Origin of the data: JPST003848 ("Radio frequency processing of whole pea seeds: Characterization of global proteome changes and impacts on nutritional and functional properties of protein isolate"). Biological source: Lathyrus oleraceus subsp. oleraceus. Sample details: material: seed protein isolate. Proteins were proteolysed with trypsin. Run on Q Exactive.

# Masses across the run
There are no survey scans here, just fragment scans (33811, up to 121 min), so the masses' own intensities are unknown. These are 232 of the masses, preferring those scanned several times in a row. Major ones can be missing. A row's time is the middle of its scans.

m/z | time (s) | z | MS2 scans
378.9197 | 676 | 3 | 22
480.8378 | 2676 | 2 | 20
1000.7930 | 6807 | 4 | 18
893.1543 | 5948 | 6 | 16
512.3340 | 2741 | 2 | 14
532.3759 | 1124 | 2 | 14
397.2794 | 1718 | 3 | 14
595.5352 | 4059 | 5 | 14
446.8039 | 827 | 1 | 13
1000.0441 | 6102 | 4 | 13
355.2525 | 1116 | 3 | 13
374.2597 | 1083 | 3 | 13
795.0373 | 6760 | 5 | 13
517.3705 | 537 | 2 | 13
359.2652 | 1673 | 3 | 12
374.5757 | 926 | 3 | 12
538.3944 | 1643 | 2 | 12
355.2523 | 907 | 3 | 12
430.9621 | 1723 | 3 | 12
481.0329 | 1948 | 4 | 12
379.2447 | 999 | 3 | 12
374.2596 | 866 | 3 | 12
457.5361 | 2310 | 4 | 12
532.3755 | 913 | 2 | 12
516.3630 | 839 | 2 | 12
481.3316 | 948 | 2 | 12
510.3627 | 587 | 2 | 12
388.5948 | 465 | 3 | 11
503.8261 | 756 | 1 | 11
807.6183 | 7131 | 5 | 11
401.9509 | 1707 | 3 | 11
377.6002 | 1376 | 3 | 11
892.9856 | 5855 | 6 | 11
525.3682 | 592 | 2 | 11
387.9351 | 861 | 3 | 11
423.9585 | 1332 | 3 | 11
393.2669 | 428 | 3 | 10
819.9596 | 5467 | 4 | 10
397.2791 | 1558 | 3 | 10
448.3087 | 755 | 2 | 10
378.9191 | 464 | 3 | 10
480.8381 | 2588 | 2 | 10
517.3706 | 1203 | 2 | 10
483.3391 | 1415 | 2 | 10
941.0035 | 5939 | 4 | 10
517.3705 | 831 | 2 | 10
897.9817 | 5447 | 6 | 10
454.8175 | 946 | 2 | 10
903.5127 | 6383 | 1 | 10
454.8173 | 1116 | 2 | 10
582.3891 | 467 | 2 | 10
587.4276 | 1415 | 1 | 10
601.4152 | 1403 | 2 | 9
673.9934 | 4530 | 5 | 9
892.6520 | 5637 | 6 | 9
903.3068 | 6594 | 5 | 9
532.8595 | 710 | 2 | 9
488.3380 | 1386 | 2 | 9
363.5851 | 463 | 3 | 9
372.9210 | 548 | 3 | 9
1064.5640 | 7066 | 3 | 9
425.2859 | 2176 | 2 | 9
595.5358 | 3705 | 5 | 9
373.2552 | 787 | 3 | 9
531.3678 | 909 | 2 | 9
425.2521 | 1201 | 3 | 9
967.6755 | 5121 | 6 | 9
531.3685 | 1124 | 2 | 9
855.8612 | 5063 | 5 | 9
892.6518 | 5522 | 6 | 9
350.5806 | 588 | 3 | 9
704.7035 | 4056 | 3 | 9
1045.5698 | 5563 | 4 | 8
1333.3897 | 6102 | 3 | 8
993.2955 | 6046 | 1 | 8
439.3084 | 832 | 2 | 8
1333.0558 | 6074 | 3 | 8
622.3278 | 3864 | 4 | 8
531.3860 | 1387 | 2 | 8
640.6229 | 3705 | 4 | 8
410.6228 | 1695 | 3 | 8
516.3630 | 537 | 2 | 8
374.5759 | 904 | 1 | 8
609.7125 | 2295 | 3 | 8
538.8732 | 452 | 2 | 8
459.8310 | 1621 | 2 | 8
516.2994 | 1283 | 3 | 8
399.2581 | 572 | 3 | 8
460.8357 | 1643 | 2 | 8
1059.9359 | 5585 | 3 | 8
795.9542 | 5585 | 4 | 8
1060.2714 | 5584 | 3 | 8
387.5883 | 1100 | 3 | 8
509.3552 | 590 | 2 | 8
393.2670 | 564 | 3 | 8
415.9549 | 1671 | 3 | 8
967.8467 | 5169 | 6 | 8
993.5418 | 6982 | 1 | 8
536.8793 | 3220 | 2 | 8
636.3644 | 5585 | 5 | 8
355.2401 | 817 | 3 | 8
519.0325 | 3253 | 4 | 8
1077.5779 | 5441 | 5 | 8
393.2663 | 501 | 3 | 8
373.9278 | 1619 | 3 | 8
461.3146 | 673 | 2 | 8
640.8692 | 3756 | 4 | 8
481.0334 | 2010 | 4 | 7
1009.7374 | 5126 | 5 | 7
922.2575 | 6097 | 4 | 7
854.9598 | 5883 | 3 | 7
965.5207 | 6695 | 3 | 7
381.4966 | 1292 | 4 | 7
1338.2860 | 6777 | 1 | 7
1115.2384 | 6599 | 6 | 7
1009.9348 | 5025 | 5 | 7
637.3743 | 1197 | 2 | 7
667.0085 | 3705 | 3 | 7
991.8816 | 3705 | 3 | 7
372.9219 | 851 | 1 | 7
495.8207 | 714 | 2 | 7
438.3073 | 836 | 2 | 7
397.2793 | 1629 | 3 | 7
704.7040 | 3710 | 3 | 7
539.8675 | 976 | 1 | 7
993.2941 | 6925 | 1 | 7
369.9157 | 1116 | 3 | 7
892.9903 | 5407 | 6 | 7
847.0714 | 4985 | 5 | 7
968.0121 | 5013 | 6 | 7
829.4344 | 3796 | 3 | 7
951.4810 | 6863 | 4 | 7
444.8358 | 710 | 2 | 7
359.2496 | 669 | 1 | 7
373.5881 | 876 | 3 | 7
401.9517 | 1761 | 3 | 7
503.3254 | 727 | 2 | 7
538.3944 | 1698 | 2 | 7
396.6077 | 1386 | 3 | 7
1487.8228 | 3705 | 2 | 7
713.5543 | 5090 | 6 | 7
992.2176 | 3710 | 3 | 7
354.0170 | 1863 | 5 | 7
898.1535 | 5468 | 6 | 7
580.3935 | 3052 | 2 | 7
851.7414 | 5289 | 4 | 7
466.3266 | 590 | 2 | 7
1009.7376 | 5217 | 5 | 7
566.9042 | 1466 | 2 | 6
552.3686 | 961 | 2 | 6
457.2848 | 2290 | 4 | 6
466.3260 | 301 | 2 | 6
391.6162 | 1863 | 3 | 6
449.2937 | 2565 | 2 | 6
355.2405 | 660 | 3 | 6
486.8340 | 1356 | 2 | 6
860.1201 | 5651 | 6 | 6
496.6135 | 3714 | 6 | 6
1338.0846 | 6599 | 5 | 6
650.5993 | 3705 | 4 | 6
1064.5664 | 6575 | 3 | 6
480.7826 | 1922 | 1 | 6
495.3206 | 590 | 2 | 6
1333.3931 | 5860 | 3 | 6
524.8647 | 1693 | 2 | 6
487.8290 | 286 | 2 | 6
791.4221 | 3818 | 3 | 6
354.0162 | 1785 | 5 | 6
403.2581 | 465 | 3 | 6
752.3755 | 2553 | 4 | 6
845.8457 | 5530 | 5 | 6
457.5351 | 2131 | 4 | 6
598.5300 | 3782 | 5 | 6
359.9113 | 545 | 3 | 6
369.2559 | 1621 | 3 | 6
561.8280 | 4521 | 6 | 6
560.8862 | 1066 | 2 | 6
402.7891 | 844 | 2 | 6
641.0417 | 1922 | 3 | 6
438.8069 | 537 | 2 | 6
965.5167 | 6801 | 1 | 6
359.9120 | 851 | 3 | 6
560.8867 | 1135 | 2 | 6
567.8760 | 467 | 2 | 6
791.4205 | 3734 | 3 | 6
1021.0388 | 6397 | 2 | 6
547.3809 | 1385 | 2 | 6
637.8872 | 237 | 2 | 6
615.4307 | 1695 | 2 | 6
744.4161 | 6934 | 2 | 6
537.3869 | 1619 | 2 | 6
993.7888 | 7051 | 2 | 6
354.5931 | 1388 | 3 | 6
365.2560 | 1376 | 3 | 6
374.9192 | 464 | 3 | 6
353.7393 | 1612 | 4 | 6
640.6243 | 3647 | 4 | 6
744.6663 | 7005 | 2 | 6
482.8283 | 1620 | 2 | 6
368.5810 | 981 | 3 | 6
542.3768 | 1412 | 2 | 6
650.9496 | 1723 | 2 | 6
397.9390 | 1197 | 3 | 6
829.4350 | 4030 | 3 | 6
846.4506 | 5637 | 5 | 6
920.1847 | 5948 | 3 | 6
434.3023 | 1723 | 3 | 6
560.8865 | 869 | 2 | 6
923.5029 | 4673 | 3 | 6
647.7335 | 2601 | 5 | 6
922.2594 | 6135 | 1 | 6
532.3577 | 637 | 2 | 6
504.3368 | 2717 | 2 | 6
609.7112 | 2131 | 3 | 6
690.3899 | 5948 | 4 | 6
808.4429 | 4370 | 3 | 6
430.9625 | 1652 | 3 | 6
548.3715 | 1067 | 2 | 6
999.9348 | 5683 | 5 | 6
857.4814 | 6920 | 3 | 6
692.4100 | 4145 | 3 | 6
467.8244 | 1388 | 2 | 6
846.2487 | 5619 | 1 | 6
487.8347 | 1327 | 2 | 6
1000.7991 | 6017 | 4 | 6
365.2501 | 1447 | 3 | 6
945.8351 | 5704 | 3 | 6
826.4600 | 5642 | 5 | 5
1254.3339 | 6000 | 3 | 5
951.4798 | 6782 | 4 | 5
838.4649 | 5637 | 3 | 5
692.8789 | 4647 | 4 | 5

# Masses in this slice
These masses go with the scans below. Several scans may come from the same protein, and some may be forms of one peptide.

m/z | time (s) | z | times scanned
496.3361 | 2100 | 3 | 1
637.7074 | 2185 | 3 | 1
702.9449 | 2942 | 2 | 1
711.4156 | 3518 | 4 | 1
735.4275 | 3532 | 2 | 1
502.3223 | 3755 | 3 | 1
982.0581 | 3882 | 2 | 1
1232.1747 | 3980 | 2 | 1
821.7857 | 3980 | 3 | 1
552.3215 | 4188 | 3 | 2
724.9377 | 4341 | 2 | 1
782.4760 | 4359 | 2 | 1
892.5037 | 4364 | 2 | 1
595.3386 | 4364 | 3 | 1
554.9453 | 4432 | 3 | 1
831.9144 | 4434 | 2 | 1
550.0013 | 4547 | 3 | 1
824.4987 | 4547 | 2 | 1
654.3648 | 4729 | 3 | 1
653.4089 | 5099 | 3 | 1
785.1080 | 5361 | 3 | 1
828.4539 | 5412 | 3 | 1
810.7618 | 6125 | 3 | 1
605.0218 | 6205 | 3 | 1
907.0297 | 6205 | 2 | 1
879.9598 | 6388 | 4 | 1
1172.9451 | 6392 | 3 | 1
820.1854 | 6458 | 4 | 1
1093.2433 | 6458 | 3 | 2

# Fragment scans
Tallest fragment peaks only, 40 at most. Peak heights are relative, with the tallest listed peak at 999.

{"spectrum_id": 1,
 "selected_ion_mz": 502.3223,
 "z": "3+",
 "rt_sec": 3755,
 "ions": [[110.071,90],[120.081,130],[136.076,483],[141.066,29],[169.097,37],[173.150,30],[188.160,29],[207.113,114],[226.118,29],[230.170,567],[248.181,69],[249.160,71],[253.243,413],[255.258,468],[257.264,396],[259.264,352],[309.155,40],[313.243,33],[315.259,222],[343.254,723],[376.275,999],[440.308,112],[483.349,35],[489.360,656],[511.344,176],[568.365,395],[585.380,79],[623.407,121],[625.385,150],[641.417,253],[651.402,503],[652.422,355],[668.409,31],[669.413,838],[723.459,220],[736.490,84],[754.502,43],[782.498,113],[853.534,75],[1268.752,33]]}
Labelled peaks:
| m/z | ion |
|---|---|
| 376.275 | y1 +K[TMT6plex] |
| 511.344 | b3 +[TMT6plex]-APL |
| 568.365 | b4 +G |
| 625.385 | b5 +G |
| 483.349 | a3 |
| 230.170 | tag ion |
Potential peptides:
#1 [TMT6plex]-APLGGM[Oxidation]K[TMT6plex]K[TMT6plex] [weak, 60%]
#2 something else [weak, 40%]
Protein: 60S ribosomal protein L7-4 (KIW84_013959, A0A9D5GYW1), if the peptide is right

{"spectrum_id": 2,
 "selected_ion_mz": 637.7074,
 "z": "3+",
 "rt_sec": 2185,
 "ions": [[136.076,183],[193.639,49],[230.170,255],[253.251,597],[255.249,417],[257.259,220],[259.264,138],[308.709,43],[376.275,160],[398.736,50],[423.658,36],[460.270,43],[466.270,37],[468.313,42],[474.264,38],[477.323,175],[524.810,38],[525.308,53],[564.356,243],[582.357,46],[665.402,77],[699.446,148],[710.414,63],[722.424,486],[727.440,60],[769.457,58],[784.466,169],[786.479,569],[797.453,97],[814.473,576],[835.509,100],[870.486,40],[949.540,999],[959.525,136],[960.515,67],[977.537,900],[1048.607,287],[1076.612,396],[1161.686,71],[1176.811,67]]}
Labelled peaks:
| m/z | ion |
|---|---|
| 376.275 | y1 +K[TMT6plex] |
| 477.323 | y2 +T |
| 564.356 | y3 +S |
| 665.402 | y4 +T |
| 722.424 | y5 +G |
| 835.509 | y6 +I |
| 193.639 | b1++ +[TMT6plex]-R |
| 727.440 | b4 +VNQ |
| 814.473 | b5 +S |
| 977.537 | b6 +Y |
| 1076.612 | b7 +V |
| 468.313 | b2-NH3 |
| 582.357 | b3-NH3 |
| 710.414 | b4-NH3 |
| 797.453 | b5-NH3 |
| 398.736 | b5-H2O++ |
| 959.525 | b6-H2O |
| 960.515 | b6-NH3 |
| 699.446 | a4 |
| 786.479 | a5 |
| 949.540 | a6 |
| 1048.607 | a7 |
| 136.076 | immonium Y |
| 230.170 | tag ion |
Potential peptides:
#1 [TMT6plex]-RVNQSYVIGTSTK[TMT6plex] [very strong, 99%]
Protein: 60S ribosomal protein L6 (KIW84_052090, A0A9D4WR70)

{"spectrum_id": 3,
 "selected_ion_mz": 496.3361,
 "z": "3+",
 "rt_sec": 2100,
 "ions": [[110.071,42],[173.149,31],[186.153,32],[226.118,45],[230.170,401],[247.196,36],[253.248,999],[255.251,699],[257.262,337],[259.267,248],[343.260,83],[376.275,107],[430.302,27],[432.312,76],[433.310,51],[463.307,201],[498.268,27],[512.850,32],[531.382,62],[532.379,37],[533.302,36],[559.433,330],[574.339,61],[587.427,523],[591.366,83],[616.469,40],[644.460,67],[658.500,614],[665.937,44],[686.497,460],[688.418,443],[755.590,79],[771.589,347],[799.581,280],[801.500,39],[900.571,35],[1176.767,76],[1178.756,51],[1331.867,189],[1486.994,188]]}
Labelled peaks:
| m/z | ion |
|---|---|
| 376.275 | y1 +K[TMT6plex] |
| 463.307 | y2 +S |
| 591.366 | y3 +Q |
| 688.418 | y4 +P |
| 801.500 | y5 +L |
| 900.571 | y6 +V |
| 587.427 | b1 +[TMT6plex]-K[TMT6plex] |
| 686.497 | b2 +V |
| 799.581 | b3 +L |
| 512.850 | b5++ +PQ |
| 574.339 | y3-NH3 |
| 559.433 | a1 |
| 658.500 | a2 |
| 771.589 | a3 |
| 1486.994 | precursor |
| 226.118 | int PQ |
| 230.170 | tag ion |
Potential peptides:
#1 [TMT6plex]-K[TMT6plex]VLPQSK[TMT6plex] [very strong, 99%]
Protein: 60S ribosomal protein L6 (KIW84_052090, A0A9D4WR70)

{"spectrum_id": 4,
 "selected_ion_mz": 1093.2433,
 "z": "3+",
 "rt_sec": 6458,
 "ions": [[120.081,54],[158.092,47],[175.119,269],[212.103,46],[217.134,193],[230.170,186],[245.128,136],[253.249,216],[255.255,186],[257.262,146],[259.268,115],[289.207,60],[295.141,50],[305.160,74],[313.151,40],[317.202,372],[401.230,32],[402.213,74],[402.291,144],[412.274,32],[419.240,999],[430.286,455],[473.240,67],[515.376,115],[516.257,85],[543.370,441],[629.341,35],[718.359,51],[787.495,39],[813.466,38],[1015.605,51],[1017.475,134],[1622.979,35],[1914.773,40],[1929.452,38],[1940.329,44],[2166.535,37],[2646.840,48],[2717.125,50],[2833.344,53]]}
Labelled peaks:
| m/z | ion |
|---|---|
| 175.119 | y1 +R |
| 419.240 | y3 +PF |
| 718.359 | y11++ |
| 317.202 | b1 +[TMT6plex]-S |
| 430.286 | b2 +L |
| 543.370 | b3 +L |
| 787.495 | b5 +PF |
| 1015.605 | b7 +ID |
| 158.092 | y1-NH3 |
| 305.160 | y2-NH3 |
| 401.230 | y3-H2O |
| 402.213 | y3-NH3 |
| 516.257 | y4-H2O |
| 412.274 | b2-H2O |
| 289.207 | a1 |
| 402.291 | a2 |
| 515.376 | a3 |
| 212.103 | int PN |
| 217.134 | int PF-CO |
| 245.128 | int PF |
| 295.141 | int PNT-H2O |
| 313.151 | int PNT |
| 473.240 | int PFID |
| 120.081 | immonium F |
| 230.170 | tag ion |
Potential peptides:
#1 [TMT6plex]-SLLPFIDSPNTLLSDLWSDRFPDPFR [strong, 90%]
Protein: 22.7 kDa class IV heat shock protein (HSP22.7, P19244)

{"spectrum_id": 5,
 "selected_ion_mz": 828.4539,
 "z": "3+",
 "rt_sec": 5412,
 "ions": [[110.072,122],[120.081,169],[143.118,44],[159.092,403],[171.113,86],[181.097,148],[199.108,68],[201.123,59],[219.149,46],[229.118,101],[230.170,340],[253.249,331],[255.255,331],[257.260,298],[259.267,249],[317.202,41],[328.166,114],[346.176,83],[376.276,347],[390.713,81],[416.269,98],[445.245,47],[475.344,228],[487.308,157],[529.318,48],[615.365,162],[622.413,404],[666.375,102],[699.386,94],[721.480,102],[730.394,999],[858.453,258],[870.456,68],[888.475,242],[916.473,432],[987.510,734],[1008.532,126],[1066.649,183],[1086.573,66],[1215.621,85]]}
Labelled peaks:
| m/z | ion |
|---|---|
| 376.276 | y1 +K[TMT6plex] |
| 475.344 | y2 +V |
| 622.413 | y3 +F |
| 721.480 | y4 +V |
| 1066.649 | y7 +PTF |
| 699.386 | y10++ +EAM |
| 317.202 | b1 +[TMT6plex]-S |
| 416.269 | b2 +V |
| 487.308 | b3 +A |
| 615.365 | b4 +Q |
| 730.394 | b5 +D |
| 916.473 | b6 +W |
| 987.510 | b7 +A |
| 1086.573 | b8 +V |
| 1215.621 | b9 +E |
| 888.475 | a6 |
| 143.118 | int VA-CO |
| 171.113 | int VA |
| 181.097 | int PT-H2O |
| 199.108 | int PT |
| 201.123 | int VE-CO |
| 229.118 | int VE |
| 328.166 | int PTF-H2O |
| 346.176 | int PTF |
| 445.245 | int PTFV |
| 120.081 | immonium F |
| 159.092 | immonium W |
| 230.170 | tag ion |
Potential peptides:
#1 [TMT6plex]-SVAQDWAVEAMPTFVFVK[TMT6plex] [very strong, 99%]
Protein: Thioredoxin h (trxh, Q9AR82)

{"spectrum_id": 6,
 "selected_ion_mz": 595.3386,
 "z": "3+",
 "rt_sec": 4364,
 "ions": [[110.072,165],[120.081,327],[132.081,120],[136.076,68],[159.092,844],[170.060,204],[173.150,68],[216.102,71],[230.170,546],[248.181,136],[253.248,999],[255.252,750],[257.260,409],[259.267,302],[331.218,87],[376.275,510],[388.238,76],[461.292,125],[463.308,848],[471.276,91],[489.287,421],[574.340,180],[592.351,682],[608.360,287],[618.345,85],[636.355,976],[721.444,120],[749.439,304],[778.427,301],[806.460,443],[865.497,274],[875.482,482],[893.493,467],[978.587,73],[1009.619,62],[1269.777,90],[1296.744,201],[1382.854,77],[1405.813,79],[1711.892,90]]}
Labelled peaks:
| m/z | ion |
|---|---|
| 376.275 | y1 +K[TMT6plex] |
| 463.308 | y2 +S |
| 592.351 | y3 +E |
| 778.427 | y4 +W |
| 331.218 | b1 +[TMT6plex]-T |
| 388.238 | b2 +G |
| 489.287 | b3 +T |
| 636.355 | b4 +F |
| 749.439 | b5 +L |
| 806.460 | b6 +G |
| 893.493 | b7 +S |
| 574.340 | y3-H2O |
| 471.276 | b3-H2O |
| 618.345 | b4-H2O |
| 875.482 | b7-H2O |
| 461.292 | a3 |
| 608.360 | a4 |
| 721.444 | a5 |
| 865.497 | a7 |
| 120.081 | immonium F |
| 159.092 | immonium W |
| 230.170 | tag ion |
Potential peptides:
#1 [TMT6plex]-TGTFLGSLWESK[TMT6plex] [very strong, 99%]
Protein: Ribonuclease (KIW84_051821, A0A9D4WM19)

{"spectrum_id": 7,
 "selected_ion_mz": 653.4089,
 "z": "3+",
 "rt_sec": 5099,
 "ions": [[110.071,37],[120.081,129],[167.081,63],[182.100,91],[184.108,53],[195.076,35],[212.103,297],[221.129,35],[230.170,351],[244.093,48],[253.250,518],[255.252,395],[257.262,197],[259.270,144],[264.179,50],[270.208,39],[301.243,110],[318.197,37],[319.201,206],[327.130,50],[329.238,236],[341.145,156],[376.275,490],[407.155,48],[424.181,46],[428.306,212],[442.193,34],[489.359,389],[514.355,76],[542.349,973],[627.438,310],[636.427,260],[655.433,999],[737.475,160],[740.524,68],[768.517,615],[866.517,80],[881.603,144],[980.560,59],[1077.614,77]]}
Labelled peaks:
| m/z | ion |
|---|---|
| 376.275 | y1 +K[TMT6plex] |
| 489.359 | y2 +L |
| 636.427 | y3 +F |
| 737.475 | y4 +T |
| 866.517 | y5 +E |
| 980.560 | y6 +N |
| 1077.614 | y7 +P |
| 329.238 | b1 +[TMT6plex]-V |
| 428.306 | b2 +V |
| 542.349 | b3 +N |
| 655.433 | b4 +L |
| 768.517 | b5 +L |
| 881.603 | b6 +L |
| 301.243 | a1 |
| 514.355 | a3 |
| 627.438 | a4 |
| 740.524 | a5 |
| 184.108 | int PN-CO |
| 212.103 | int PN |
| 244.093 | int NE |
| 341.145 | int PNE |
| 442.193 | int PNET |
| 120.081 | immonium F |
| 230.170 | tag ion |
Potential peptides:
#1 [TMT6plex]-VVNLLLPNETFLK[TMT6plex] [very strong, 99%]
Protein: LanC-like protein gcl1 (KIW84_052735, A0A9D4WQT3)

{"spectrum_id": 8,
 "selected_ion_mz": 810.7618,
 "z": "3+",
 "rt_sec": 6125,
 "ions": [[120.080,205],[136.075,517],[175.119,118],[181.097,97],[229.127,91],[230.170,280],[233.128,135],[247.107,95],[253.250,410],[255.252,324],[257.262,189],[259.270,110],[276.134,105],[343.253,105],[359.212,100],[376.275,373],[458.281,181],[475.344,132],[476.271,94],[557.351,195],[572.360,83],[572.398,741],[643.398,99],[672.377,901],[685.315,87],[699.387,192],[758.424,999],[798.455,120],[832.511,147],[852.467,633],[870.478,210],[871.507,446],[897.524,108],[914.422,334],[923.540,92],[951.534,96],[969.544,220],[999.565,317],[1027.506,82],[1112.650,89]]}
Labelled peaks:
| m/z | ion |
|---|---|
| 175.119 | y1 +R |
| 685.315 | y5 |
| 914.422 | y8 +GTA |
| 1027.506 | y9 +L |
| 359.212 | b1 +[+229.1629]-E |
| 458.281 | b2 +V |
| 557.351 | b3 +V |
| 672.377 | b4 +D |
| 870.478 | b6 +PT |
| 969.544 | b7 +V |
| 852.467 | b6-H2O |
| 951.534 | b7-H2O |
| 120.080 | immonium F |
| 136.075 | immonium Y |
| 230.170 | tag ion |
Potential peptides:
#1 [+229.1629]-EVVDPTVYTGLLGTAFTC[+45.9877]LR [strong, 90%]
Protein: LanC-like protein gcl1 (KIW84_052735, A0A9D4WQT3)
Apparently also in the isolation window: [TMT6plex]-ITQADIQLLLFQETAQYLSPYPVK[TMT6plex]/4 at m/z 810.21, with y1 376.275, y2 475.344, b3 572.360, y3 572.398, b4 643.398, b5 758.424, y5 832.511, b6 871.507, b7 999.565, b8 1112.650

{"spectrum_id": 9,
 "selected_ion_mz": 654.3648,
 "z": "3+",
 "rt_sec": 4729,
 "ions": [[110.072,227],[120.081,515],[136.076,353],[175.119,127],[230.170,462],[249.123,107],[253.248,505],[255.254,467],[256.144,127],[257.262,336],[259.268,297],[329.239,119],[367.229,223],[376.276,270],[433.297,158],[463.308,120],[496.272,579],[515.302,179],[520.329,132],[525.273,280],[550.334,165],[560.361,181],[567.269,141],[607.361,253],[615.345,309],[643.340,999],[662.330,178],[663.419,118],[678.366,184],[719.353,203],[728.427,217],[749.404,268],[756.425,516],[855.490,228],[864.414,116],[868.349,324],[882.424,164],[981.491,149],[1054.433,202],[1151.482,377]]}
Labelled peaks:
| m/z | ion |
|---|---|
| 376.276 | y1 +K[TMT6plex] |
| 433.297 | y2 +G |
| 520.329 | y3 +S |
| 607.361 | y4 +S |
| 329.239 | b1 +[TMT6plex]-V |
| 882.424 | b6 |
| 981.491 | b7 +V |
| 864.414 | b6-H2O |
| 120.081 | immonium F |
| 230.170 | tag ion |
Potential peptides:
#1 [TMT6plex]-VM[Oxidation]DFGSVFLLSSGK[TMT6plex] [very strong, 99%]
Protein: Ribonuclease (KIW84_051821, A0A9D4WM19)

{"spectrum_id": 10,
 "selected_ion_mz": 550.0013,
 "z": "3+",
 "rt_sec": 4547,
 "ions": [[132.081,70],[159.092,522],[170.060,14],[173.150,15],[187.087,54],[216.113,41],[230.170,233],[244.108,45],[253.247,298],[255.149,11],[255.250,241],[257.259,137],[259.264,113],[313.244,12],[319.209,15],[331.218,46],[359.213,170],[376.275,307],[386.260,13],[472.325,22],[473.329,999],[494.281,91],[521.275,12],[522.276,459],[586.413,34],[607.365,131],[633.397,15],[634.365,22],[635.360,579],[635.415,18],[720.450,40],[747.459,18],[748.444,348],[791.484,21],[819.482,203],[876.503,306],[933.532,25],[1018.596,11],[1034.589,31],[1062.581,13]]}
Labelled peaks:
| m/z | ion |
|---|---|
| 376.275 | y1 +K[TMT6plex] |
| 473.329 | y2 +P |
| 586.413 | y3 +L |
| 359.213 | b1 +[TMT6plex]-E |
| 522.276 | b2 +Y |
| 635.360 | b3 +I |
| 748.444 | b4 +I |
| 819.482 | b5 +A |
| 876.503 | b6 +G |
| 1062.581 | b7 +W |
| 331.218 | a1 |
| 494.281 | a2 |
| 607.365 | a3 |
| 720.450 | a4 |
| 791.484 | a5 |
| 1034.589 | a7 |
| 216.113 | int GW-CO |
| 244.108 | int GW |
| 159.092 | immonium W |
| 230.170 | tag ion |
Potential peptides:
#1 [TMT6plex]-EYIIAGWLPK[TMT6plex] [very strong, 99%]
Protein: Glutathione S-transferase dhar2 (KIW84_066386, A0A9D5ADR7)

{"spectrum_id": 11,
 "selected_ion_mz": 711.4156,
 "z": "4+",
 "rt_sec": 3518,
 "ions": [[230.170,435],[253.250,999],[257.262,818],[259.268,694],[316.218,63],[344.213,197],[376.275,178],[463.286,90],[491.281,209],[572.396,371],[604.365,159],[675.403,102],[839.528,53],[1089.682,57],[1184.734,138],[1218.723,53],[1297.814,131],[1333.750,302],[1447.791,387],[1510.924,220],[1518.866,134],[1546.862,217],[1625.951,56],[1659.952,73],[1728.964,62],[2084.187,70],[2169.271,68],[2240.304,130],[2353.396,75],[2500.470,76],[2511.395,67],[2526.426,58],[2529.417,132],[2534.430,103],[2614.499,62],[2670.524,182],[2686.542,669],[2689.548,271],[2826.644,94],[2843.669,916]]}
Labelled peaks:
| m/z | ion |
|---|---|
| 1510.924 | y11 |
| 344.213 | b1 +[TMT6plex]-N |
| 1333.750 | b18++ |
| 316.218 | a1 |
| 230.170 | tag ion |
Potential peptides:
#1 [TMT6plex]-NDSLAQDK[TMT6plex]PLK[TMT6plex]QRLGQEGR via the M+2 peak [weak, 55%]
#2 something else [weak, 45%]
Protein: Calponin-homology (CH) domain-containing protein (KIW84_074748, A0A9D4ZYJ2), if the peptide is right

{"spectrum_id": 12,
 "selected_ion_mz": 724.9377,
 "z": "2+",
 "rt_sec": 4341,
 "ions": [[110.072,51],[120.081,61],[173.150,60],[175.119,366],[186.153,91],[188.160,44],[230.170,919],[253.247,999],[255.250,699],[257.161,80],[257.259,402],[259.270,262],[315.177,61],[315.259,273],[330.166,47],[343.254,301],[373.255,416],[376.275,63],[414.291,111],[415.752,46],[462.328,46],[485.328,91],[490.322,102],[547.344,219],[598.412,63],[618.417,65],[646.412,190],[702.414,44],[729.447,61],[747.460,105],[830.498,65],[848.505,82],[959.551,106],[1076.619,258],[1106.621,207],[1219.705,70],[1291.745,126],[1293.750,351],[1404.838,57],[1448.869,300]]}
Labelled peaks:
| m/z | ion |
|---|---|
| 175.119 | y1 +R |
| 373.255 | y3 +VV |
| 702.414 | y6 +TLD |
| 959.551 | y9 +GVT |
| 1106.621 | y10 +F |
| 343.254 | b1 +[TMT6plex]-L |
| 490.322 | b2 +F |
| 547.344 | b3 +G |
| 646.412 | b4 +V |
| 747.460 | b5 +T |
| 848.505 | b6 +T |
| 1076.619 | b8 +LD |
| 257.161 | y2-NH3 |
| 729.447 | b5-H2O |
| 830.498 | b6-H2O |
| 315.259 | a1 |
| 462.328 | a2 |
| 618.417 | a4 |
| 1448.869 | precursor |
| 330.166 | int TLD |
| 120.081 | immonium F |
| 230.170 | tag ion |
Potential peptides:
#1 [TMT6plex]-LFGVTTLDVVR [very strong, 99%]
Protein: Malate dehydrogenase (KIW84_044187, A0A9D5AQ33)

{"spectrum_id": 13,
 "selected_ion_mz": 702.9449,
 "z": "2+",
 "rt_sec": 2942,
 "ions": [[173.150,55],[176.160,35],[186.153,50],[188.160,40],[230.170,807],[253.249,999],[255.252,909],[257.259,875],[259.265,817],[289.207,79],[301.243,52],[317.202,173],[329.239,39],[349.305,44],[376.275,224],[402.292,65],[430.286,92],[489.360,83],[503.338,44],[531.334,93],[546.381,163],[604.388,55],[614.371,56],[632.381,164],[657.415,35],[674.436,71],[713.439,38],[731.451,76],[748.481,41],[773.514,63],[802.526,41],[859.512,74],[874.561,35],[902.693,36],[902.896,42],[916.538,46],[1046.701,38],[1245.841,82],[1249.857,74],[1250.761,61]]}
Labelled peaks:
| m/z | ion |
|---|---|
| 376.275 | y1 +K[TMT6plex] |
| 489.360 | y2 +L |
| 546.381 | y3 +G |
| 674.436 | y4 +Q |
| 773.514 | y5 +V |
| 874.561 | y6 +T |
| 317.202 | b1 +[TMT6plex]-S |
| 430.286 | b2 +L |
| 531.334 | b3 +T |
| 632.381 | b4 +T |
| 731.451 | b5 +V |
| 859.512 | b6 +Q |
| 916.538 | b7 +G |
| 657.415 | y4-NH3 |
| 614.371 | b4-H2O |
| 713.439 | b5-H2O |
| 289.207 | a1 |
| 402.292 | a2 |
| 503.338 | a3 |
| 604.388 | a4 |
| 230.170 | tag ion |
Potential peptides:
#1 [TMT6plex]-SLTTVQGLK[TMT6plex] [very strong, 99%]
Protein: SUI1 domain-containing protein (KIW84_075362, A0A9D4VWH2)

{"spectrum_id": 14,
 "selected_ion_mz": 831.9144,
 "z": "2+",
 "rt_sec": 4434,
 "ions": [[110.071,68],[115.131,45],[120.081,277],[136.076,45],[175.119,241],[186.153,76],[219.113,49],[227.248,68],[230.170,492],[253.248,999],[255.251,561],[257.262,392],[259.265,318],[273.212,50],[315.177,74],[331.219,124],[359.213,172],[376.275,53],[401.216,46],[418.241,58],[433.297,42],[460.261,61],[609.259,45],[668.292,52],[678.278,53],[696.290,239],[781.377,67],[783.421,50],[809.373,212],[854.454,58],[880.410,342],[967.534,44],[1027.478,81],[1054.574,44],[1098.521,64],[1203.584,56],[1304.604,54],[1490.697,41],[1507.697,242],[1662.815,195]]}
Labelled peaks:
| m/z | ion |
|---|---|
| 175.119 | y1 +R |
| 418.241 | y4 +SGV |
| 783.421 | y7 +FAF |
| 854.454 | y8 +A |
| 967.534 | y9 +I |
| 1054.574 | y10 +S |
| 1304.604 | y12 +TC[+45.9877] |
| 359.213 | b1 +[+229.1629]-E |
| 460.261 | b2 +T |
| 609.259 | b3 +C[+45.9877] |
| 696.290 | b4 +S |
| 809.373 | b5 +I |
| 880.410 | b6 +A |
| 1027.478 | b7 +F |
| 1098.521 | b8 +A |
| 401.216 | y4-NH3 |
| 678.278 | b4-H2O |
| 331.219 | a1 |
| 668.292 | a4 |
| 781.377 | a5 |
| 1662.815 | precursor |
| 120.081 | immonium F |
| 230.170 | tag ion |
Potential peptides:
#1 [+229.1629]-ETC[+45.9877]SIAFAFSGVR [strong, 90%]
Protein: Ribonuclease (KIW84_051821, A0A9D4WM19)

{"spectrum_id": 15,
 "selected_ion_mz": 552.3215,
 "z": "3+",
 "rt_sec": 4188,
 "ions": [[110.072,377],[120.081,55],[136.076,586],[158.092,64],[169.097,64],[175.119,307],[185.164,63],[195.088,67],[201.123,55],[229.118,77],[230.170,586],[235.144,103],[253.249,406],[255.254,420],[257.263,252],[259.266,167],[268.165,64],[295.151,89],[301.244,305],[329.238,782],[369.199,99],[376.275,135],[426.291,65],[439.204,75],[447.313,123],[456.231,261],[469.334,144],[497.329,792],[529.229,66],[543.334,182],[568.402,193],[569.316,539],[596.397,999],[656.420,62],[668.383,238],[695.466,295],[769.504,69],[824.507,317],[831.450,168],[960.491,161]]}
Labelled peaks:
| m/z | ion |
|---|---|
| 175.119 | y1 +R |
| 369.199 | y3 +GH |
| 456.231 | y4 +S |
| 569.316 | y5 +L |
| 668.383 | y6 +V |
| 831.450 | y7 +Y |
| 960.491 | y8 +E |
| 329.238 | b1 +[TMT6plex]-V |
| 426.291 | b2 +P |
| 497.329 | b3 +A |
| 596.397 | b4 +V |
| 695.466 | b5 +V |
| 824.507 | b6 +E |
| 158.092 | y1-NH3 |
| 295.151 | y2-NH3 |
| 439.204 | y4-NH3 |
| 301.244 | a1 |
| 469.334 | a3 |
| 568.402 | a4 |
| 169.097 | int PA |
| 195.088 | int GH |
| 201.123 | int LS |
| 229.118 | int VE |
| 268.165 | int PAV |
| 110.072 | immonium H |
| 136.076 | immonium Y |
| 230.170 | tag ion |
Potential peptides:
#1 [TMT6plex]-VPAVVEYVLSGHR [very strong, 99%]
Protein: Ribonuclease (KIW84_051821, A0A9D4WM19)

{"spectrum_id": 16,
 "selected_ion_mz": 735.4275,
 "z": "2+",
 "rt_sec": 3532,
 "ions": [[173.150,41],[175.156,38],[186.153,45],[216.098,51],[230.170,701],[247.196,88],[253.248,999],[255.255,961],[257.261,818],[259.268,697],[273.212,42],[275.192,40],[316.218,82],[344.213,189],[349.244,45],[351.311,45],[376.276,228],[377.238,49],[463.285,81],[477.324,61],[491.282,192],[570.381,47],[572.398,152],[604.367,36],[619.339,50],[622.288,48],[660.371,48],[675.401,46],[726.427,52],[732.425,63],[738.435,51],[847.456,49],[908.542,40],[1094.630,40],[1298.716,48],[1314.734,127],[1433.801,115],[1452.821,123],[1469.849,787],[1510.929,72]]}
Labelled peaks:
| m/z | ion |
|---|---|
| 376.276 | y1 +K[TMT6plex] |
| 477.324 | y2 +T |
| 738.435 | y4 +NF |
| 908.542 | y6 +GL |
| 377.238 | b1 +[TMT6plex]-F |
| 491.282 | b2 +N |
| 619.339 | b4 +AG |
| 732.425 | b5 +L |
| 349.244 | a1 |
| 463.285 | a2 |
| 726.427 | precursor-H2O++ |
| 1469.849 | precursor |
| 230.170 | tag ion |
Potential peptides:
#1 [TMT6plex]-FNAGLNFTK[TMT6plex] [strong, 90%]
Protein: Mitochondrial porin (KIW84_011940, A0A9D5BGC6)

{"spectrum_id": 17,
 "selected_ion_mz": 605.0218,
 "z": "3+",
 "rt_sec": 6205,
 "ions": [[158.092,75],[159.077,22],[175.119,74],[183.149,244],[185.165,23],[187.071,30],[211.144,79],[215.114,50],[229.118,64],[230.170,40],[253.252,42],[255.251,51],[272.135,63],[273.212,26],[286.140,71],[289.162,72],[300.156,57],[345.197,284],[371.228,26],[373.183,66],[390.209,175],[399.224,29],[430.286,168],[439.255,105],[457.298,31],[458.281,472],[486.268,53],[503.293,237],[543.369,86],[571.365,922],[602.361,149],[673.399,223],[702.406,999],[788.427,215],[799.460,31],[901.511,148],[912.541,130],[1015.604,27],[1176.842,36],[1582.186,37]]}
Labelled peaks:
| m/z | ion |
|---|---|
| 175.119 | y1 +R |
| 289.162 | y3 +GG |
| 390.209 | y4 +T |
| 503.293 | y5 +L |
| 602.361 | y6 +V |
| 673.399 | y7 +A |
| 788.427 | y8 +D |
| 901.511 | y9 +I |
| 345.197 | b1 +[TMT6plex]-D |
| 458.281 | b2 +I |
| 571.365 | b3 +L |
| 702.406 | b4 +M |
| 799.460 | b5 +P |
| 912.541 | b6 +I |
| 158.092 | y1-NH3 |
| 215.114 | y2-NH3 |
| 272.135 | y3-NH3 |
| 373.183 | y4-NH3 |
| 486.268 | y5-NH3 |
| 430.286 | a2 |
| 543.369 | a3 |
| 159.077 | int TG |
| 183.149 | int PI-CO |
| 187.071 | int DA |
| 211.144 | int PI |
| 229.118 | int ID |
| 286.140 | int DAV |
| 300.156 | int IDA |
| 371.228 | int VLTG |
| 399.224 | int IDAV |
| 439.255 | int PIID |
| 230.170 | tag ion |
Potential peptides:
#1 [TMT6plex]-DILMPIIDAVLTGGR [very strong, 99%]
Protein: LanC-like protein gcl1 (KIW84_052735, A0A9D4WQT3)

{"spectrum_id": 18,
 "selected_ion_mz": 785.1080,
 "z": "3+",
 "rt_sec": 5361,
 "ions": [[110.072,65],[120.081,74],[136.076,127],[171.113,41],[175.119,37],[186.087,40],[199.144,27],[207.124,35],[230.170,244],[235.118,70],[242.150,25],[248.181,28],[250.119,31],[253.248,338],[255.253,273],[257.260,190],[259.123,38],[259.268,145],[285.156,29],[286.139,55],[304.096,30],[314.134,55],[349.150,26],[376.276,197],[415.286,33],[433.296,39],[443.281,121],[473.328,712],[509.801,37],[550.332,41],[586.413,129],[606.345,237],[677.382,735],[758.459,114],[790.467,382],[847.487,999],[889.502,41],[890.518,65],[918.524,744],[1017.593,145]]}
Labelled peaks:
| m/z | ion |
|---|---|
| 376.276 | y1 +K[TMT6plex] |
| 473.328 | y2 +P |
| 586.413 | y3 +L |
| 758.459 | y5 +GD |
| 889.502 | y6 +M |
| 443.281 | b3 +[TMT6plex]-GGV |
| 606.345 | b4 +Y |
| 677.382 | b5 +A |
| 790.467 | b6 +L |
| 847.487 | b7 +G |
| 918.524 | b8 +A |
| 1017.593 | b9 +V |
| 415.286 | a3 |
| 171.113 | int LG |
| 186.087 | int AN |
| 199.144 | int VV |
| 242.150 | int ALG |
| 285.156 | int VAN |
| 286.139 | int GDL |
| 304.096 | int MGD |
| 349.150 | int ANY |
| 136.076 | immonium Y |
| 230.170 | tag ion |
Potential peptides:
#1 [TMT6plex]-GGVYALGAVVANYMGDLPK[TMT6plex] [very strong, 99%]
Protein: LanC-like protein gcl1 (KIW84_052735, A0A9D4WQT3)

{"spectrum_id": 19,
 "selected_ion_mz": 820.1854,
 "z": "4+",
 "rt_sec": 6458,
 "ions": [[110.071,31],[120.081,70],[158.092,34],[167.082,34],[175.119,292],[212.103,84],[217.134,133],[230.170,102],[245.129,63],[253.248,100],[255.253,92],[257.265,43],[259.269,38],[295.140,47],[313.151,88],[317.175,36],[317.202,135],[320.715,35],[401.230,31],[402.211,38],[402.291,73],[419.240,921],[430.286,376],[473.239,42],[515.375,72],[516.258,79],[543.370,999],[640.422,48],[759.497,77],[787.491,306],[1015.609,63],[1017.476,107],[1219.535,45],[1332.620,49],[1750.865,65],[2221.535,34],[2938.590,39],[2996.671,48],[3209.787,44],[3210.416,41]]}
The same neutral mass as scan 4, in a different charge state and at about the same time. Recurring here: scan 4's b1, b2, b3, b5, b7, y1 and y3.
Labelled peaks:
| m/z | ion |
|---|---|
| 175.119 | y1 +R |
| 419.240 | y3 +PF |
| 1750.865 | y14 |
| 317.202 | b1 +[TMT6plex]-S |
| 430.286 | b2 +L |
| 543.370 | b3 +L |
| 640.422 | b4 +P |
| 787.491 | b5 +F |
| 1015.609 | b7 +ID |
| 158.092 | y1-NH3 |
| 401.230 | y3-H2O |
| 402.211 | y3-NH3 |
| 516.258 | y4-H2O |
| 402.291 | a2 |
| 515.375 | a3 |
| 759.497 | a5 |
| 212.103 | int PN |
| 217.134 | int PF-CO |
| 245.129 | int PF |
| 295.140 | int PNT-H2O |
| 313.151 | int PNT |
| 473.239 | int PFID |
| 120.081 | immonium F |
| 230.170 | tag ion |
Potential peptides:
#1 [TMT6plex]-SLLPFIDSPNTLLSDLWSDRFPDPFR [strong, 90%]
Protein: 22.7 kDa class IV heat shock protein (HSP22.7, P19244)

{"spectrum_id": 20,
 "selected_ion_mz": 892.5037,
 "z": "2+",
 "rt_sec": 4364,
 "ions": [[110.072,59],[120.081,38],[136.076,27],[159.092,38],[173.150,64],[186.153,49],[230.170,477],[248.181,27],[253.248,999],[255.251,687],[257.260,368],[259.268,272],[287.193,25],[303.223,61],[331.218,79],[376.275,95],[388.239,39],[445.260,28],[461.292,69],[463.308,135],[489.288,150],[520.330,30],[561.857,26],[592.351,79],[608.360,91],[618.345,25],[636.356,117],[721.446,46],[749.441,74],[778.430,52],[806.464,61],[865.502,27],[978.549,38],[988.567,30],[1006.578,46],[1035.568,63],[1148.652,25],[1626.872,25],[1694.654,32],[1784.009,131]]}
The same neutral mass as scan 6, in a different charge state and at about the same time. The peaks in common include that scan's b3, b4, b5, b6, y1, y2, y3 and y4.
Labelled peaks:
| m/z | ion |
|---|---|
| 376.275 | y1 +K[TMT6plex] |
| 463.308 | y2 +S |
| 592.351 | y3 +E |
| 778.430 | y4 +W |
| 978.549 | y6 +SL |
| 1035.568 | y7 +G |
| 1148.652 | y8 +L |
| 331.218 | b1 +[TMT6plex]-T |
| 388.239 | b2 +G |
| 489.288 | b3 +T |
| 636.356 | b4 +F |
| 749.441 | b5 +L |
| 806.464 | b6 +G |
| 1006.578 | b8 +SL |
| 618.345 | b4-H2O |
| 988.567 | b8-H2O |
| 303.223 | a1 |
| 461.292 | a3 |
| 608.360 | a4 |
| 721.446 | a5 |
| 1784.009 | precursor |
| 120.081 | immonium F |
| 159.092 | immonium W |
| 230.170 | tag ion |
Potential peptides:
#1 [TMT6plex]-TGTFLGSLWESK[TMT6plex] [very strong, 99%]
Protein: Ribonuclease (KIW84_051821, A0A9D4WM19)

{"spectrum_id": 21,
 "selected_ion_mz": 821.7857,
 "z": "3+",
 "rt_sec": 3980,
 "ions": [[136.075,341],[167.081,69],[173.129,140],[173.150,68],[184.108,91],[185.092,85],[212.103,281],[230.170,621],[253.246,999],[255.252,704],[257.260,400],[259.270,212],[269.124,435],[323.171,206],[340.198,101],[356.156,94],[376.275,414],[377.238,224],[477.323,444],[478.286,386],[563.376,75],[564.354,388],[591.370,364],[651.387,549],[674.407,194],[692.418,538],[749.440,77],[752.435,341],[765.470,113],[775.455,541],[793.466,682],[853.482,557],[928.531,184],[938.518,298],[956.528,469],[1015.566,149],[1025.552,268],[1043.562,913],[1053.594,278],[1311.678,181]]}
Labelled peaks:
| m/z | ion |
|---|---|
| 376.275 | y1 +K[TMT6plex] |
| 477.323 | y2 +T |
| 564.354 | y3 +S |
| 651.387 | y4 +S |
| 752.435 | y5 +T |
| 853.482 | y6 +T |
| 1053.594 | y8 +SI |
| 377.238 | b1 +[TMT6plex]-F |
| 478.286 | b2 +T |
| 591.370 | b3 +L |
| 692.418 | b4 +T |
| 793.466 | b5 +T |
| 956.528 | b6 +Y |
| 1043.562 | b7 +S |
| 1311.678 | b10 +PNG |
| 674.407 | b4-H2O |
| 775.455 | b5-H2O |
| 938.518 | b6-H2O |
| 1025.552 | b7-H2O |
| 563.376 | a3 |
| 765.470 | a5 |
| 928.531 | a6 |
| 1015.566 | a7 |
| 167.081 | int SP-H2O |
| 184.108 | int PN-CO |
| 185.092 | int SP |
| 212.103 | int PN |
| 269.124 | int PNG |
| 356.156 | int SPNG |
| 136.075 | immonium Y |
| 230.170 | tag ion |
Potential peptides:
#1 [TMT6plex]-FTLTTYSPNGVSITTSSTK[TMT6plex] [very strong, 99%]
Protein: Mitochondrial porin (KIW84_011940, A0A9D5BGC6)

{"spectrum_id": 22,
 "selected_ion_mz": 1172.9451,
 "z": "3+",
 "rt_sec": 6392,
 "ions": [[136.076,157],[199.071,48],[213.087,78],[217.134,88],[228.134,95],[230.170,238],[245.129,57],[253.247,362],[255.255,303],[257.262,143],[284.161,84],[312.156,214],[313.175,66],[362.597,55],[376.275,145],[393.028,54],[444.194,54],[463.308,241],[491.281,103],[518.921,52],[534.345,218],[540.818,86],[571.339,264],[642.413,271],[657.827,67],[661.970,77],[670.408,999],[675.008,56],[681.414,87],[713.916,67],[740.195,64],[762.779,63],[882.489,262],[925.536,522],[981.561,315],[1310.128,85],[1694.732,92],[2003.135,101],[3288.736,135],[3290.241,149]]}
Labelled peaks:
| m/z | ion |
|---|---|
| 376.275 | y1 +K[+229.1629] |
| 463.308 | y2 +S |
| 534.345 | y3 +A |
| 681.414 | y4 +F |
| 925.536 | y6 +PF |
| 571.339 | b4 |
| 670.408 | b5 +V |
| 882.489 | b7 +PD |
| 981.561 | b8 +V |
| 642.413 | a5 |
| 213.087 | int PD |
| 217.134 | int PF-CO |
| 228.134 | int LN |
| 245.129 | int PF |
| 312.156 | int VPD |
| 136.076 | immonium Y |
| 230.170 | tag ion |
Potential peptides:
#1 [+229.1629]-GLNGVPDVVEC[+45.9877]SYVQSNIISELPFFASK[+229.1629] [strong, 90%]
Protein: Malate dehydrogenase (KIW84_044187, A0A9D5AQ33)

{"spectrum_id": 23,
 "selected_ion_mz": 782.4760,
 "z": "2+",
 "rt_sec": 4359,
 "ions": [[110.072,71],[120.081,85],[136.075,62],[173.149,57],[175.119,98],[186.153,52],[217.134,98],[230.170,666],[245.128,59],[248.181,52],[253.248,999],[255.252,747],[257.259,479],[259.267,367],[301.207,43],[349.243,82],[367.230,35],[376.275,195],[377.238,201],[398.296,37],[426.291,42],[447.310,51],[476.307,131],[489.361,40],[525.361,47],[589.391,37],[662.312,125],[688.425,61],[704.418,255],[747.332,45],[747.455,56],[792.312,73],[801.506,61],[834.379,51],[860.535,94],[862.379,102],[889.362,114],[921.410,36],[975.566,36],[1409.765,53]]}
Labelled peaks:
| m/z | ion |
|---|---|
| 376.275 | y1 +K[TMT6plex] |
| 489.361 | y2 +L |
| 747.455 | y5 +GNS |
| 860.535 | y6 +I |
| 975.566 | y7 +D |
| 377.238 | b1 +[TMT6plex]-F |
| 476.307 | b2 +V |
| 589.391 | b3 +I |
| 704.418 | b4 +D |
| 349.243 | a1 |
| 120.081 | immonium F |
| 230.170 | tag ion |
Potential peptides:
#1 [TMT6plex]-FVIDIGNSLK[TMT6plex] [strong, 95%]
Protein: Cinnamoyl-Coa reductase (KIW84_015652, A0A9D5H0U9)

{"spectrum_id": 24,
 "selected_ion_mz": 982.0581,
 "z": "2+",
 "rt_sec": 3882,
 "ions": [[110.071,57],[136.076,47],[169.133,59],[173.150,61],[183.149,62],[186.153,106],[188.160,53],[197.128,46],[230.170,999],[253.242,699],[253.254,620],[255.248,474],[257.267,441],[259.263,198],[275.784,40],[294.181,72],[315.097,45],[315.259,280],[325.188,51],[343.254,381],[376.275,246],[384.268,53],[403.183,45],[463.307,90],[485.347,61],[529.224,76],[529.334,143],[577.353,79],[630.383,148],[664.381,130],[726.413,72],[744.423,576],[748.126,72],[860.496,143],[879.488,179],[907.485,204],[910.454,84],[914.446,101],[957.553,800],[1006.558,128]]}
Labelled peaks:
| m/z | ion |
|---|---|
| 376.275 | y1 +K[TMT6plex] |
| 463.307 | y2 +S |
| 577.353 | y3 +N |
| 664.381 | y4 +S |
| 860.496 | y6 +PV |
| 957.553 | y7 +P |
| 343.254 | b1 +[TMT6plex]-I |
| 529.334 | b2 +W |
| 630.383 | b3 +T |
| 744.423 | b4 +N |
| 907.485 | b5 +Y |
| 1006.558 | b6 +V |
| 726.413 | b4-H2O |
| 315.259 | a1 |
| 879.488 | a5 |
| 169.133 | int VP-CO |
| 197.128 | int VP |
| 294.181 | int VPP |
| 136.076 | immonium Y |
| 230.170 | tag ion |
Potential peptides:
#1 [TMT6plex]-IWTNYVPPVSNSK[TMT6plex] [very strong, 99%]
Protein: Ribonuclease (KIW84_051821, A0A9D4WM19)

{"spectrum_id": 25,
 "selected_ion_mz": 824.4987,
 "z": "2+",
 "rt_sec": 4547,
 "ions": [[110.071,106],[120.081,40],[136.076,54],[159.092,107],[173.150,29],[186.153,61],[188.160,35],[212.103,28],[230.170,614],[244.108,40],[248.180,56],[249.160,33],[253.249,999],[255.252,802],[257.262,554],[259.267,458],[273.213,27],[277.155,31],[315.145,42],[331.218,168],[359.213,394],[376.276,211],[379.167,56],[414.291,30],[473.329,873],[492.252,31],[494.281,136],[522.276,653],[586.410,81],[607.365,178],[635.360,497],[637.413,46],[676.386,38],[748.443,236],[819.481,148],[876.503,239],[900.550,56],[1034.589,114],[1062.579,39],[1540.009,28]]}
The same neutral mass as scan 10, in a different charge state and at about the same time. Recurring here: that scan's b3, b4, b5, b6, b7, y1, y2 and y3.
Labelled peaks:
| m/z | ion |
|---|---|
| 376.276 | y1 +K[TMT6plex] |
| 473.329 | y2 +P |
| 586.410 | y3 +L |
| 900.550 | y6 +AGW |
| 359.213 | b1 +[TMT6plex]-E |
| 522.276 | b2 +Y |
| 635.360 | b3 +I |
| 748.443 | b4 +I |
| 819.481 | b5 +A |
| 876.503 | b6 +G |
| 1062.579 | b7 +W |
| 331.218 | a1 |
| 494.281 | a2 |
| 607.365 | a3 |
| 1034.589 | a7 |
| 244.108 | int GW |
| 249.160 | int YI-CO |
| 277.155 | int YI |
| 315.145 | int AGW |
| 136.076 | immonium Y |
| 159.092 | immonium W |
| 230.170 | tag ion |
Potential peptides:
#1 [TMT6plex]-EYIIAGWLPK[TMT6plex] [very strong, 99%]
Protein: Glutathione S-transferase dhar2 (KIW84_066386, A0A9D5ADR7)

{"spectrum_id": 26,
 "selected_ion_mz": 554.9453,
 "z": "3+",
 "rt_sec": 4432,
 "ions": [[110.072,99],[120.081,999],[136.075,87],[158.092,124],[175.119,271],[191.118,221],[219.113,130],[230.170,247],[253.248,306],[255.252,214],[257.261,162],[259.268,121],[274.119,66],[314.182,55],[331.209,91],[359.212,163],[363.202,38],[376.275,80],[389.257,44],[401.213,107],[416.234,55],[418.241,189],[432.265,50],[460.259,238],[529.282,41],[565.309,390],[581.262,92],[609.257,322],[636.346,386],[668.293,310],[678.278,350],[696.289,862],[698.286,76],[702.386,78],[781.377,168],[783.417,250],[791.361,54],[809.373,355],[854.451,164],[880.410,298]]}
The same neutral mass as scan 14, in a different charge state and at about the same time. The peaks in common include scan 14's b3, b4, b5, b6, y1, y4, y7 and y8.
Labelled peaks:
| m/z | ion |
|---|---|
| 175.119 | y1 +R |
| 331.209 | y3 +GV |
| 418.241 | y4 +S |
| 565.309 | y5 +F |
| 636.346 | y6 +A |
| 783.417 | y7 +F |
| 854.451 | y8 +A |
| 359.212 | b1 +[+229.1629]-E |
| 460.259 | b2 +T |
| 609.257 | b3 +C[+45.9877] |
| 696.289 | b4 +S |
| 809.373 | b5 +I |
| 880.410 | b6 +A |
| 158.092 | y1-NH3 |
| 314.182 | y3-NH3 |
| 401.213 | y4-NH3 |
| 678.278 | b4-H2O |
| 791.361 | b5-H2O |
| 432.265 | a2 |
| 581.262 | a3 |
| 668.293 | a4 |
| 781.377 | a5 |
| 191.118 | int AF-CO |
| 219.113 | int AF |
| 120.081 | immonium F |
| 230.170 | tag ion |
Potential peptides:
#1 [+229.1629]-ETC[+45.9877]SIAFAFSGVR [strong, 90%]
Protein: Ribonuclease (KIW84_051821, A0A9D4WM19)

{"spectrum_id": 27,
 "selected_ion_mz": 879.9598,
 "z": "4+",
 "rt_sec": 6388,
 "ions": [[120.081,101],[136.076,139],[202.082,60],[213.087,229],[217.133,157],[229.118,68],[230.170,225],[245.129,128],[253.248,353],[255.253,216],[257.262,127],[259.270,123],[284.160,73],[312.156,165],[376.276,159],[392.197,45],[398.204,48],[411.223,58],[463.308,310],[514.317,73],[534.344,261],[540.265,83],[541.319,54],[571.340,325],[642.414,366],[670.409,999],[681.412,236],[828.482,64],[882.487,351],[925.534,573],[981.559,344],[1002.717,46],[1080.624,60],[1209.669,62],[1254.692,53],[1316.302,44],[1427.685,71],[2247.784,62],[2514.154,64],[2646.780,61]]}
The same neutral mass as scan 22, in a different charge state and at about the same time. The peaks in common include scan 22's b5, b7, b8, y1, y2, y3, y4 and y6.
Labelled peaks:
| m/z | ion |
|---|---|
| 376.276 | y1 +K[+229.1629] |
| 463.308 | y2 +S |
| 534.344 | y3 +A |
| 681.412 | y4 +F |
| 828.482 | y5 +F |
| 925.534 | y6 +P |
| 1254.692 | y9 +SEL |
| 514.317 | b3 +[+229.1629]-GLN |
| 571.340 | b4 +G |
| 670.409 | b5 +V |
| 882.487 | b7 +PD |
| 981.559 | b8 +V |
| 1080.624 | b9 +V |
| 1209.669 | b10 +E |
| 1427.685 | b12-H2O |
| 642.414 | a5 |
| 202.082 | int SN |
| 213.087 | int PD |
| 217.133 | int PF-CO |
| 229.118 | int VE |
| 245.129 | int PF |
| 312.156 | int VPD |
| 392.197 | int PFF |
| 411.223 | int VPDV |
| 540.265 | int PDVVE |
| 120.081 | immonium F |
| 136.076 | immonium Y |
| 230.170 | tag ion |
Potential peptides:
#1 [+229.1629]-GLNGVPDVVEC[+45.9877]SYVQSNIISELPFFASK[+229.1629] [strong, 90%]
Protein: Malate dehydrogenase (KIW84_044187, A0A9D5AQ33)

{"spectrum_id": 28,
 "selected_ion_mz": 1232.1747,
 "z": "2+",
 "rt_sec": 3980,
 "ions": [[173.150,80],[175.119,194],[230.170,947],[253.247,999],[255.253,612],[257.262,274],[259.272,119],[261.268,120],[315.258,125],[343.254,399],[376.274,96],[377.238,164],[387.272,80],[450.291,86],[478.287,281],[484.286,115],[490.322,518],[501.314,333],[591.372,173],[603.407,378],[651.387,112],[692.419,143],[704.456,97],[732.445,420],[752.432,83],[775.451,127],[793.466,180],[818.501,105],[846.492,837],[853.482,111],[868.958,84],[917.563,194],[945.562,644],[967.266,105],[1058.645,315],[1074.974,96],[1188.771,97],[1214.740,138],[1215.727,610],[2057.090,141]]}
Same neutral mass as scan 21, in a different charge state and at about the same time. Shared peaks include scan 21's b2, b3, b4, b5, y1, y4, y5 and y6.
Labelled peaks:
| m/z | ion |
|---|---|
| 376.274 | y1 +K[TMT6plex] |
| 651.387 | y4 +SST |
| 752.432 | y5 +T |
| 853.482 | y6 +T |
| 377.238 | b1 +[TMT6plex]-F |
| 478.287 | b2 +T |
| 591.372 | b3 +L |
| 692.419 | b4 +T |
| 793.466 | b5 +T |
| 775.451 | b5-H2O |
| 450.291 | a2 |
| 230.170 | tag ion |
Potential peptides:
#1 [TMT6plex]-FTLTTYSPNGVSITTSSTK[TMT6plex] [strong, 90%]
Protein: Mitochondrial porin (KIW84_011940, A0A9D5BGC6)

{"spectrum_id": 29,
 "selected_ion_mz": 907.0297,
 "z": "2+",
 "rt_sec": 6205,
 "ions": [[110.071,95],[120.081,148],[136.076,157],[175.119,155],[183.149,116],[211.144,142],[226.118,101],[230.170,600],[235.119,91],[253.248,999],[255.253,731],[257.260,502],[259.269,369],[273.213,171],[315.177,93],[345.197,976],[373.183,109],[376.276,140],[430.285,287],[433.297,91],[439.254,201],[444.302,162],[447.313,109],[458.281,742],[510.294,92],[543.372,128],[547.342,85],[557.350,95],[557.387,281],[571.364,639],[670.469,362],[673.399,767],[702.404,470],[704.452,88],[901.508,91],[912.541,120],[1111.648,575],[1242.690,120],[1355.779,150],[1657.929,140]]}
The same neutral mass as scan 17, at another charge and at about the same time. Recurring here: scan 17's b1, b2, b3, b4, b6, y1, y7 and y9.
Labelled peaks:
| m/z | ion |
|---|---|
| 175.119 | y1 +R |
| 673.399 | y7 |
| 901.508 | y9 +ID |
| 1111.648 | y11 +PI |
| 1242.690 | y12 +M |
| 1355.779 | y13 +L |
| 345.197 | b1 +[TMT6plex]-D |
| 458.281 | b2 +I |
| 571.364 | b3 +L |
| 702.404 | b4 +M |
| 912.541 | b6 +PI |
| 373.183 | y4-NH3 |
| 430.285 | a2 |
| 543.372 | a3 |
| 183.149 | int PI-CO |
| 211.144 | int PI |
| 439.254 | int PIID |
| 510.294 | int PIIDA |
| 230.170 | tag ion |
Potential peptides:
#1 [TMT6plex]-DILMPIIDAVLTGGR [very strong, 99%]
Protein: LanC-like protein gcl1 (KIW84_052735, A0A9D4WQT3)

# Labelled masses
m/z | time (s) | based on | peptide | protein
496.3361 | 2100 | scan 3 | [TMT6plex]-K[TMT6plex]VLPQSK[TMT6plex] | 60S ribosomal protein L6 (A0A9D4WR70)
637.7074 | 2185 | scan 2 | [TMT6plex]-RVNQSYVIGTSTK[TMT6plex] | 60S ribosomal protein L6 (A0A9D4WR70)
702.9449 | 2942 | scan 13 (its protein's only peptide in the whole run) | [TMT6plex]-SLTTVQGLK[TMT6plex] | SUI1 domain-containing protein (A0A9D4VWH2) (rests on one peptide)
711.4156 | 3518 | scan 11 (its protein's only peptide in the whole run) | [TMT6plex]-NDSLAQDK[TMT6plex]PLK[TMT6plex]QRLGQEGR via the M+2 peak (uncertain) | Calponin-homology (CH) domain-containing protein (A0A9D4ZYJ2), if the peptide is right (rests on one peptide)
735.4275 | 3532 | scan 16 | [TMT6plex]-FNAGLNFTK[TMT6plex] | Mitochondrial porin (A0A9D5BGC6)
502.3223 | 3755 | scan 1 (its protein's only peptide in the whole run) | [TMT6plex]-APLGGM[Oxidation]K[TMT6plex]K[TMT6plex] (uncertain) | 60S ribosomal protein L7-4 (A0A9D5GYW1), if the peptide is right (rests on one peptide)
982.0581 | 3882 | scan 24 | [TMT6plex]-IWTNYVPPVSNSK[TMT6plex] | Ribonuclease (A0A9D4WM19)
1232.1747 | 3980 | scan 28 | [TMT6plex]-FTLTTYSPNGVSITTSSTK[TMT6plex] | Mitochondrial porin (A0A9D5BGC6)
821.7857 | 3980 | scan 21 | [TMT6plex]-FTLTTYSPNGVSITTSSTK[TMT6plex] | Mitochondrial porin (A0A9D5BGC6)
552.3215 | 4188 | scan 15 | [TMT6plex]-VPAVVEYVLSGHR | Ribonuclease (A0A9D4WM19)
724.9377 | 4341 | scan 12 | [TMT6plex]-LFGVTTLDVVR | Malate dehydrogenase (A0A9D5AQ33)
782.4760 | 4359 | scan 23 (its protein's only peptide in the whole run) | [TMT6plex]-FVIDIGNSLK[TMT6plex] | Cinnamoyl-Coa reductase (A0A9D5H0U9) (rests on one peptide)
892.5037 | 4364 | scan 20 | [TMT6plex]-TGTFLGSLWESK[TMT6plex] | Ribonuclease (A0A9D4WM19)
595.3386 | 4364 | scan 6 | [TMT6plex]-TGTFLGSLWESK[TMT6plex] | Ribonuclease (A0A9D4WM19)
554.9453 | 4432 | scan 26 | [+229.1629]-ETC[+45.9877]SIAFAFSGVR | Ribonuclease (A0A9D4WM19)
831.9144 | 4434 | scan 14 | [+229.1629]-ETC[+45.9877]SIAFAFSGVR | Ribonuclease (A0A9D4WM19)
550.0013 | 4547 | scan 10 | [TMT6plex]-EYIIAGWLPK[TMT6plex] | Glutathione S-transferase dhar2 (A0A9D5ADR7)
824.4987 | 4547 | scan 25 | [TMT6plex]-EYIIAGWLPK[TMT6plex] | Glutathione S-transferase dhar2 (A0A9D5ADR7)
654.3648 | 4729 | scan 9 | [TMT6plex]-VM[Oxidation]DFGSVFLLSSGK[TMT6plex] | Ribonuclease (A0A9D4WM19)
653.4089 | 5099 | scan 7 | [TMT6plex]-VVNLLLPNETFLK[TMT6plex] | LanC-like protein gcl1 (A0A9D4WQT3)
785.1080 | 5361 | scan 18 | [TMT6plex]-GGVYALGAVVANYMGDLPK[TMT6plex] | LanC-like protein gcl1 (A0A9D4WQT3)
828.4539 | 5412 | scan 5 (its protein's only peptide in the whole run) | [TMT6plex]-SVAQDWAVEAMPTFVFVK[TMT6plex] | trxh (rests on one peptide)
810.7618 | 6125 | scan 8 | [+229.1629]-EVVDPTVYTGLLGTAFTC[+45.9877]LR | LanC-like protein gcl1 (A0A9D4WQT3)
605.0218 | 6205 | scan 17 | [TMT6plex]-DILMPIIDAVLTGGR | LanC-like protein gcl1 (A0A9D4WQT3)
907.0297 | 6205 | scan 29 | [TMT6plex]-DILMPIIDAVLTGGR | LanC-like protein gcl1 (A0A9D4WQT3)
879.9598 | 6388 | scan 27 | [+229.1629]-GLNGVPDVVEC[+45.9877]SYVQSNIISELPFFASK[+229.1629] | Malate dehydrogenase (A0A9D5AQ33)
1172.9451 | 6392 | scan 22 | [+229.1629]-GLNGVPDVVEC[+45.9877]SYVQSNIISELPFFASK[+229.1629] | Malate dehydrogenase (A0A9D5AQ33)
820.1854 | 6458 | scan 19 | [TMT6plex]-SLLPFIDSPNTLLSDLWSDRFPDPFR | HSP22.7
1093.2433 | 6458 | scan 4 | [TMT6plex]-SLLPFIDSPNTLLSDLWSDRFPDPFR | HSP22.7

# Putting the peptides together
- Scans 2 and 3: 2 peptides of 60S ribosomal protein L6 (KIW84_052090, A0A9D4WR70). These scans cover residues 141-153 and 193-199 of its 241 residues.
- Scans 6, 9, 14, 15, 20, 24 and 26: 5 peptides of Ribonuclease (KIW84_051821, A0A9D4WM19). These scans cover residues 363-375, 478-491, 589-601, 609-621 and 656-667 of its 989 residues.
- Scans 7, 8, 17, 18 and 29: 4 peptides of LanC-like protein gcl1 (KIW84_052735, A0A9D4WQT3). These scans cover residues 57-69, 87-106, 145-163 and 221-235 of its 443 residues.
- Scans 12, 22 and 27: 2 peptides of Malate dehydrogenase (KIW84_044187, A0A9D5AQ33). These scans cover residues 208-218 and 307-334 of its 379 residues.
- Scans 16, 21 and 28: 2 peptides of Mitochondrial porin (KIW84_011940, A0A9D5BGC6). These scans cover residues 29-47 and 158-166 of its 276 residues.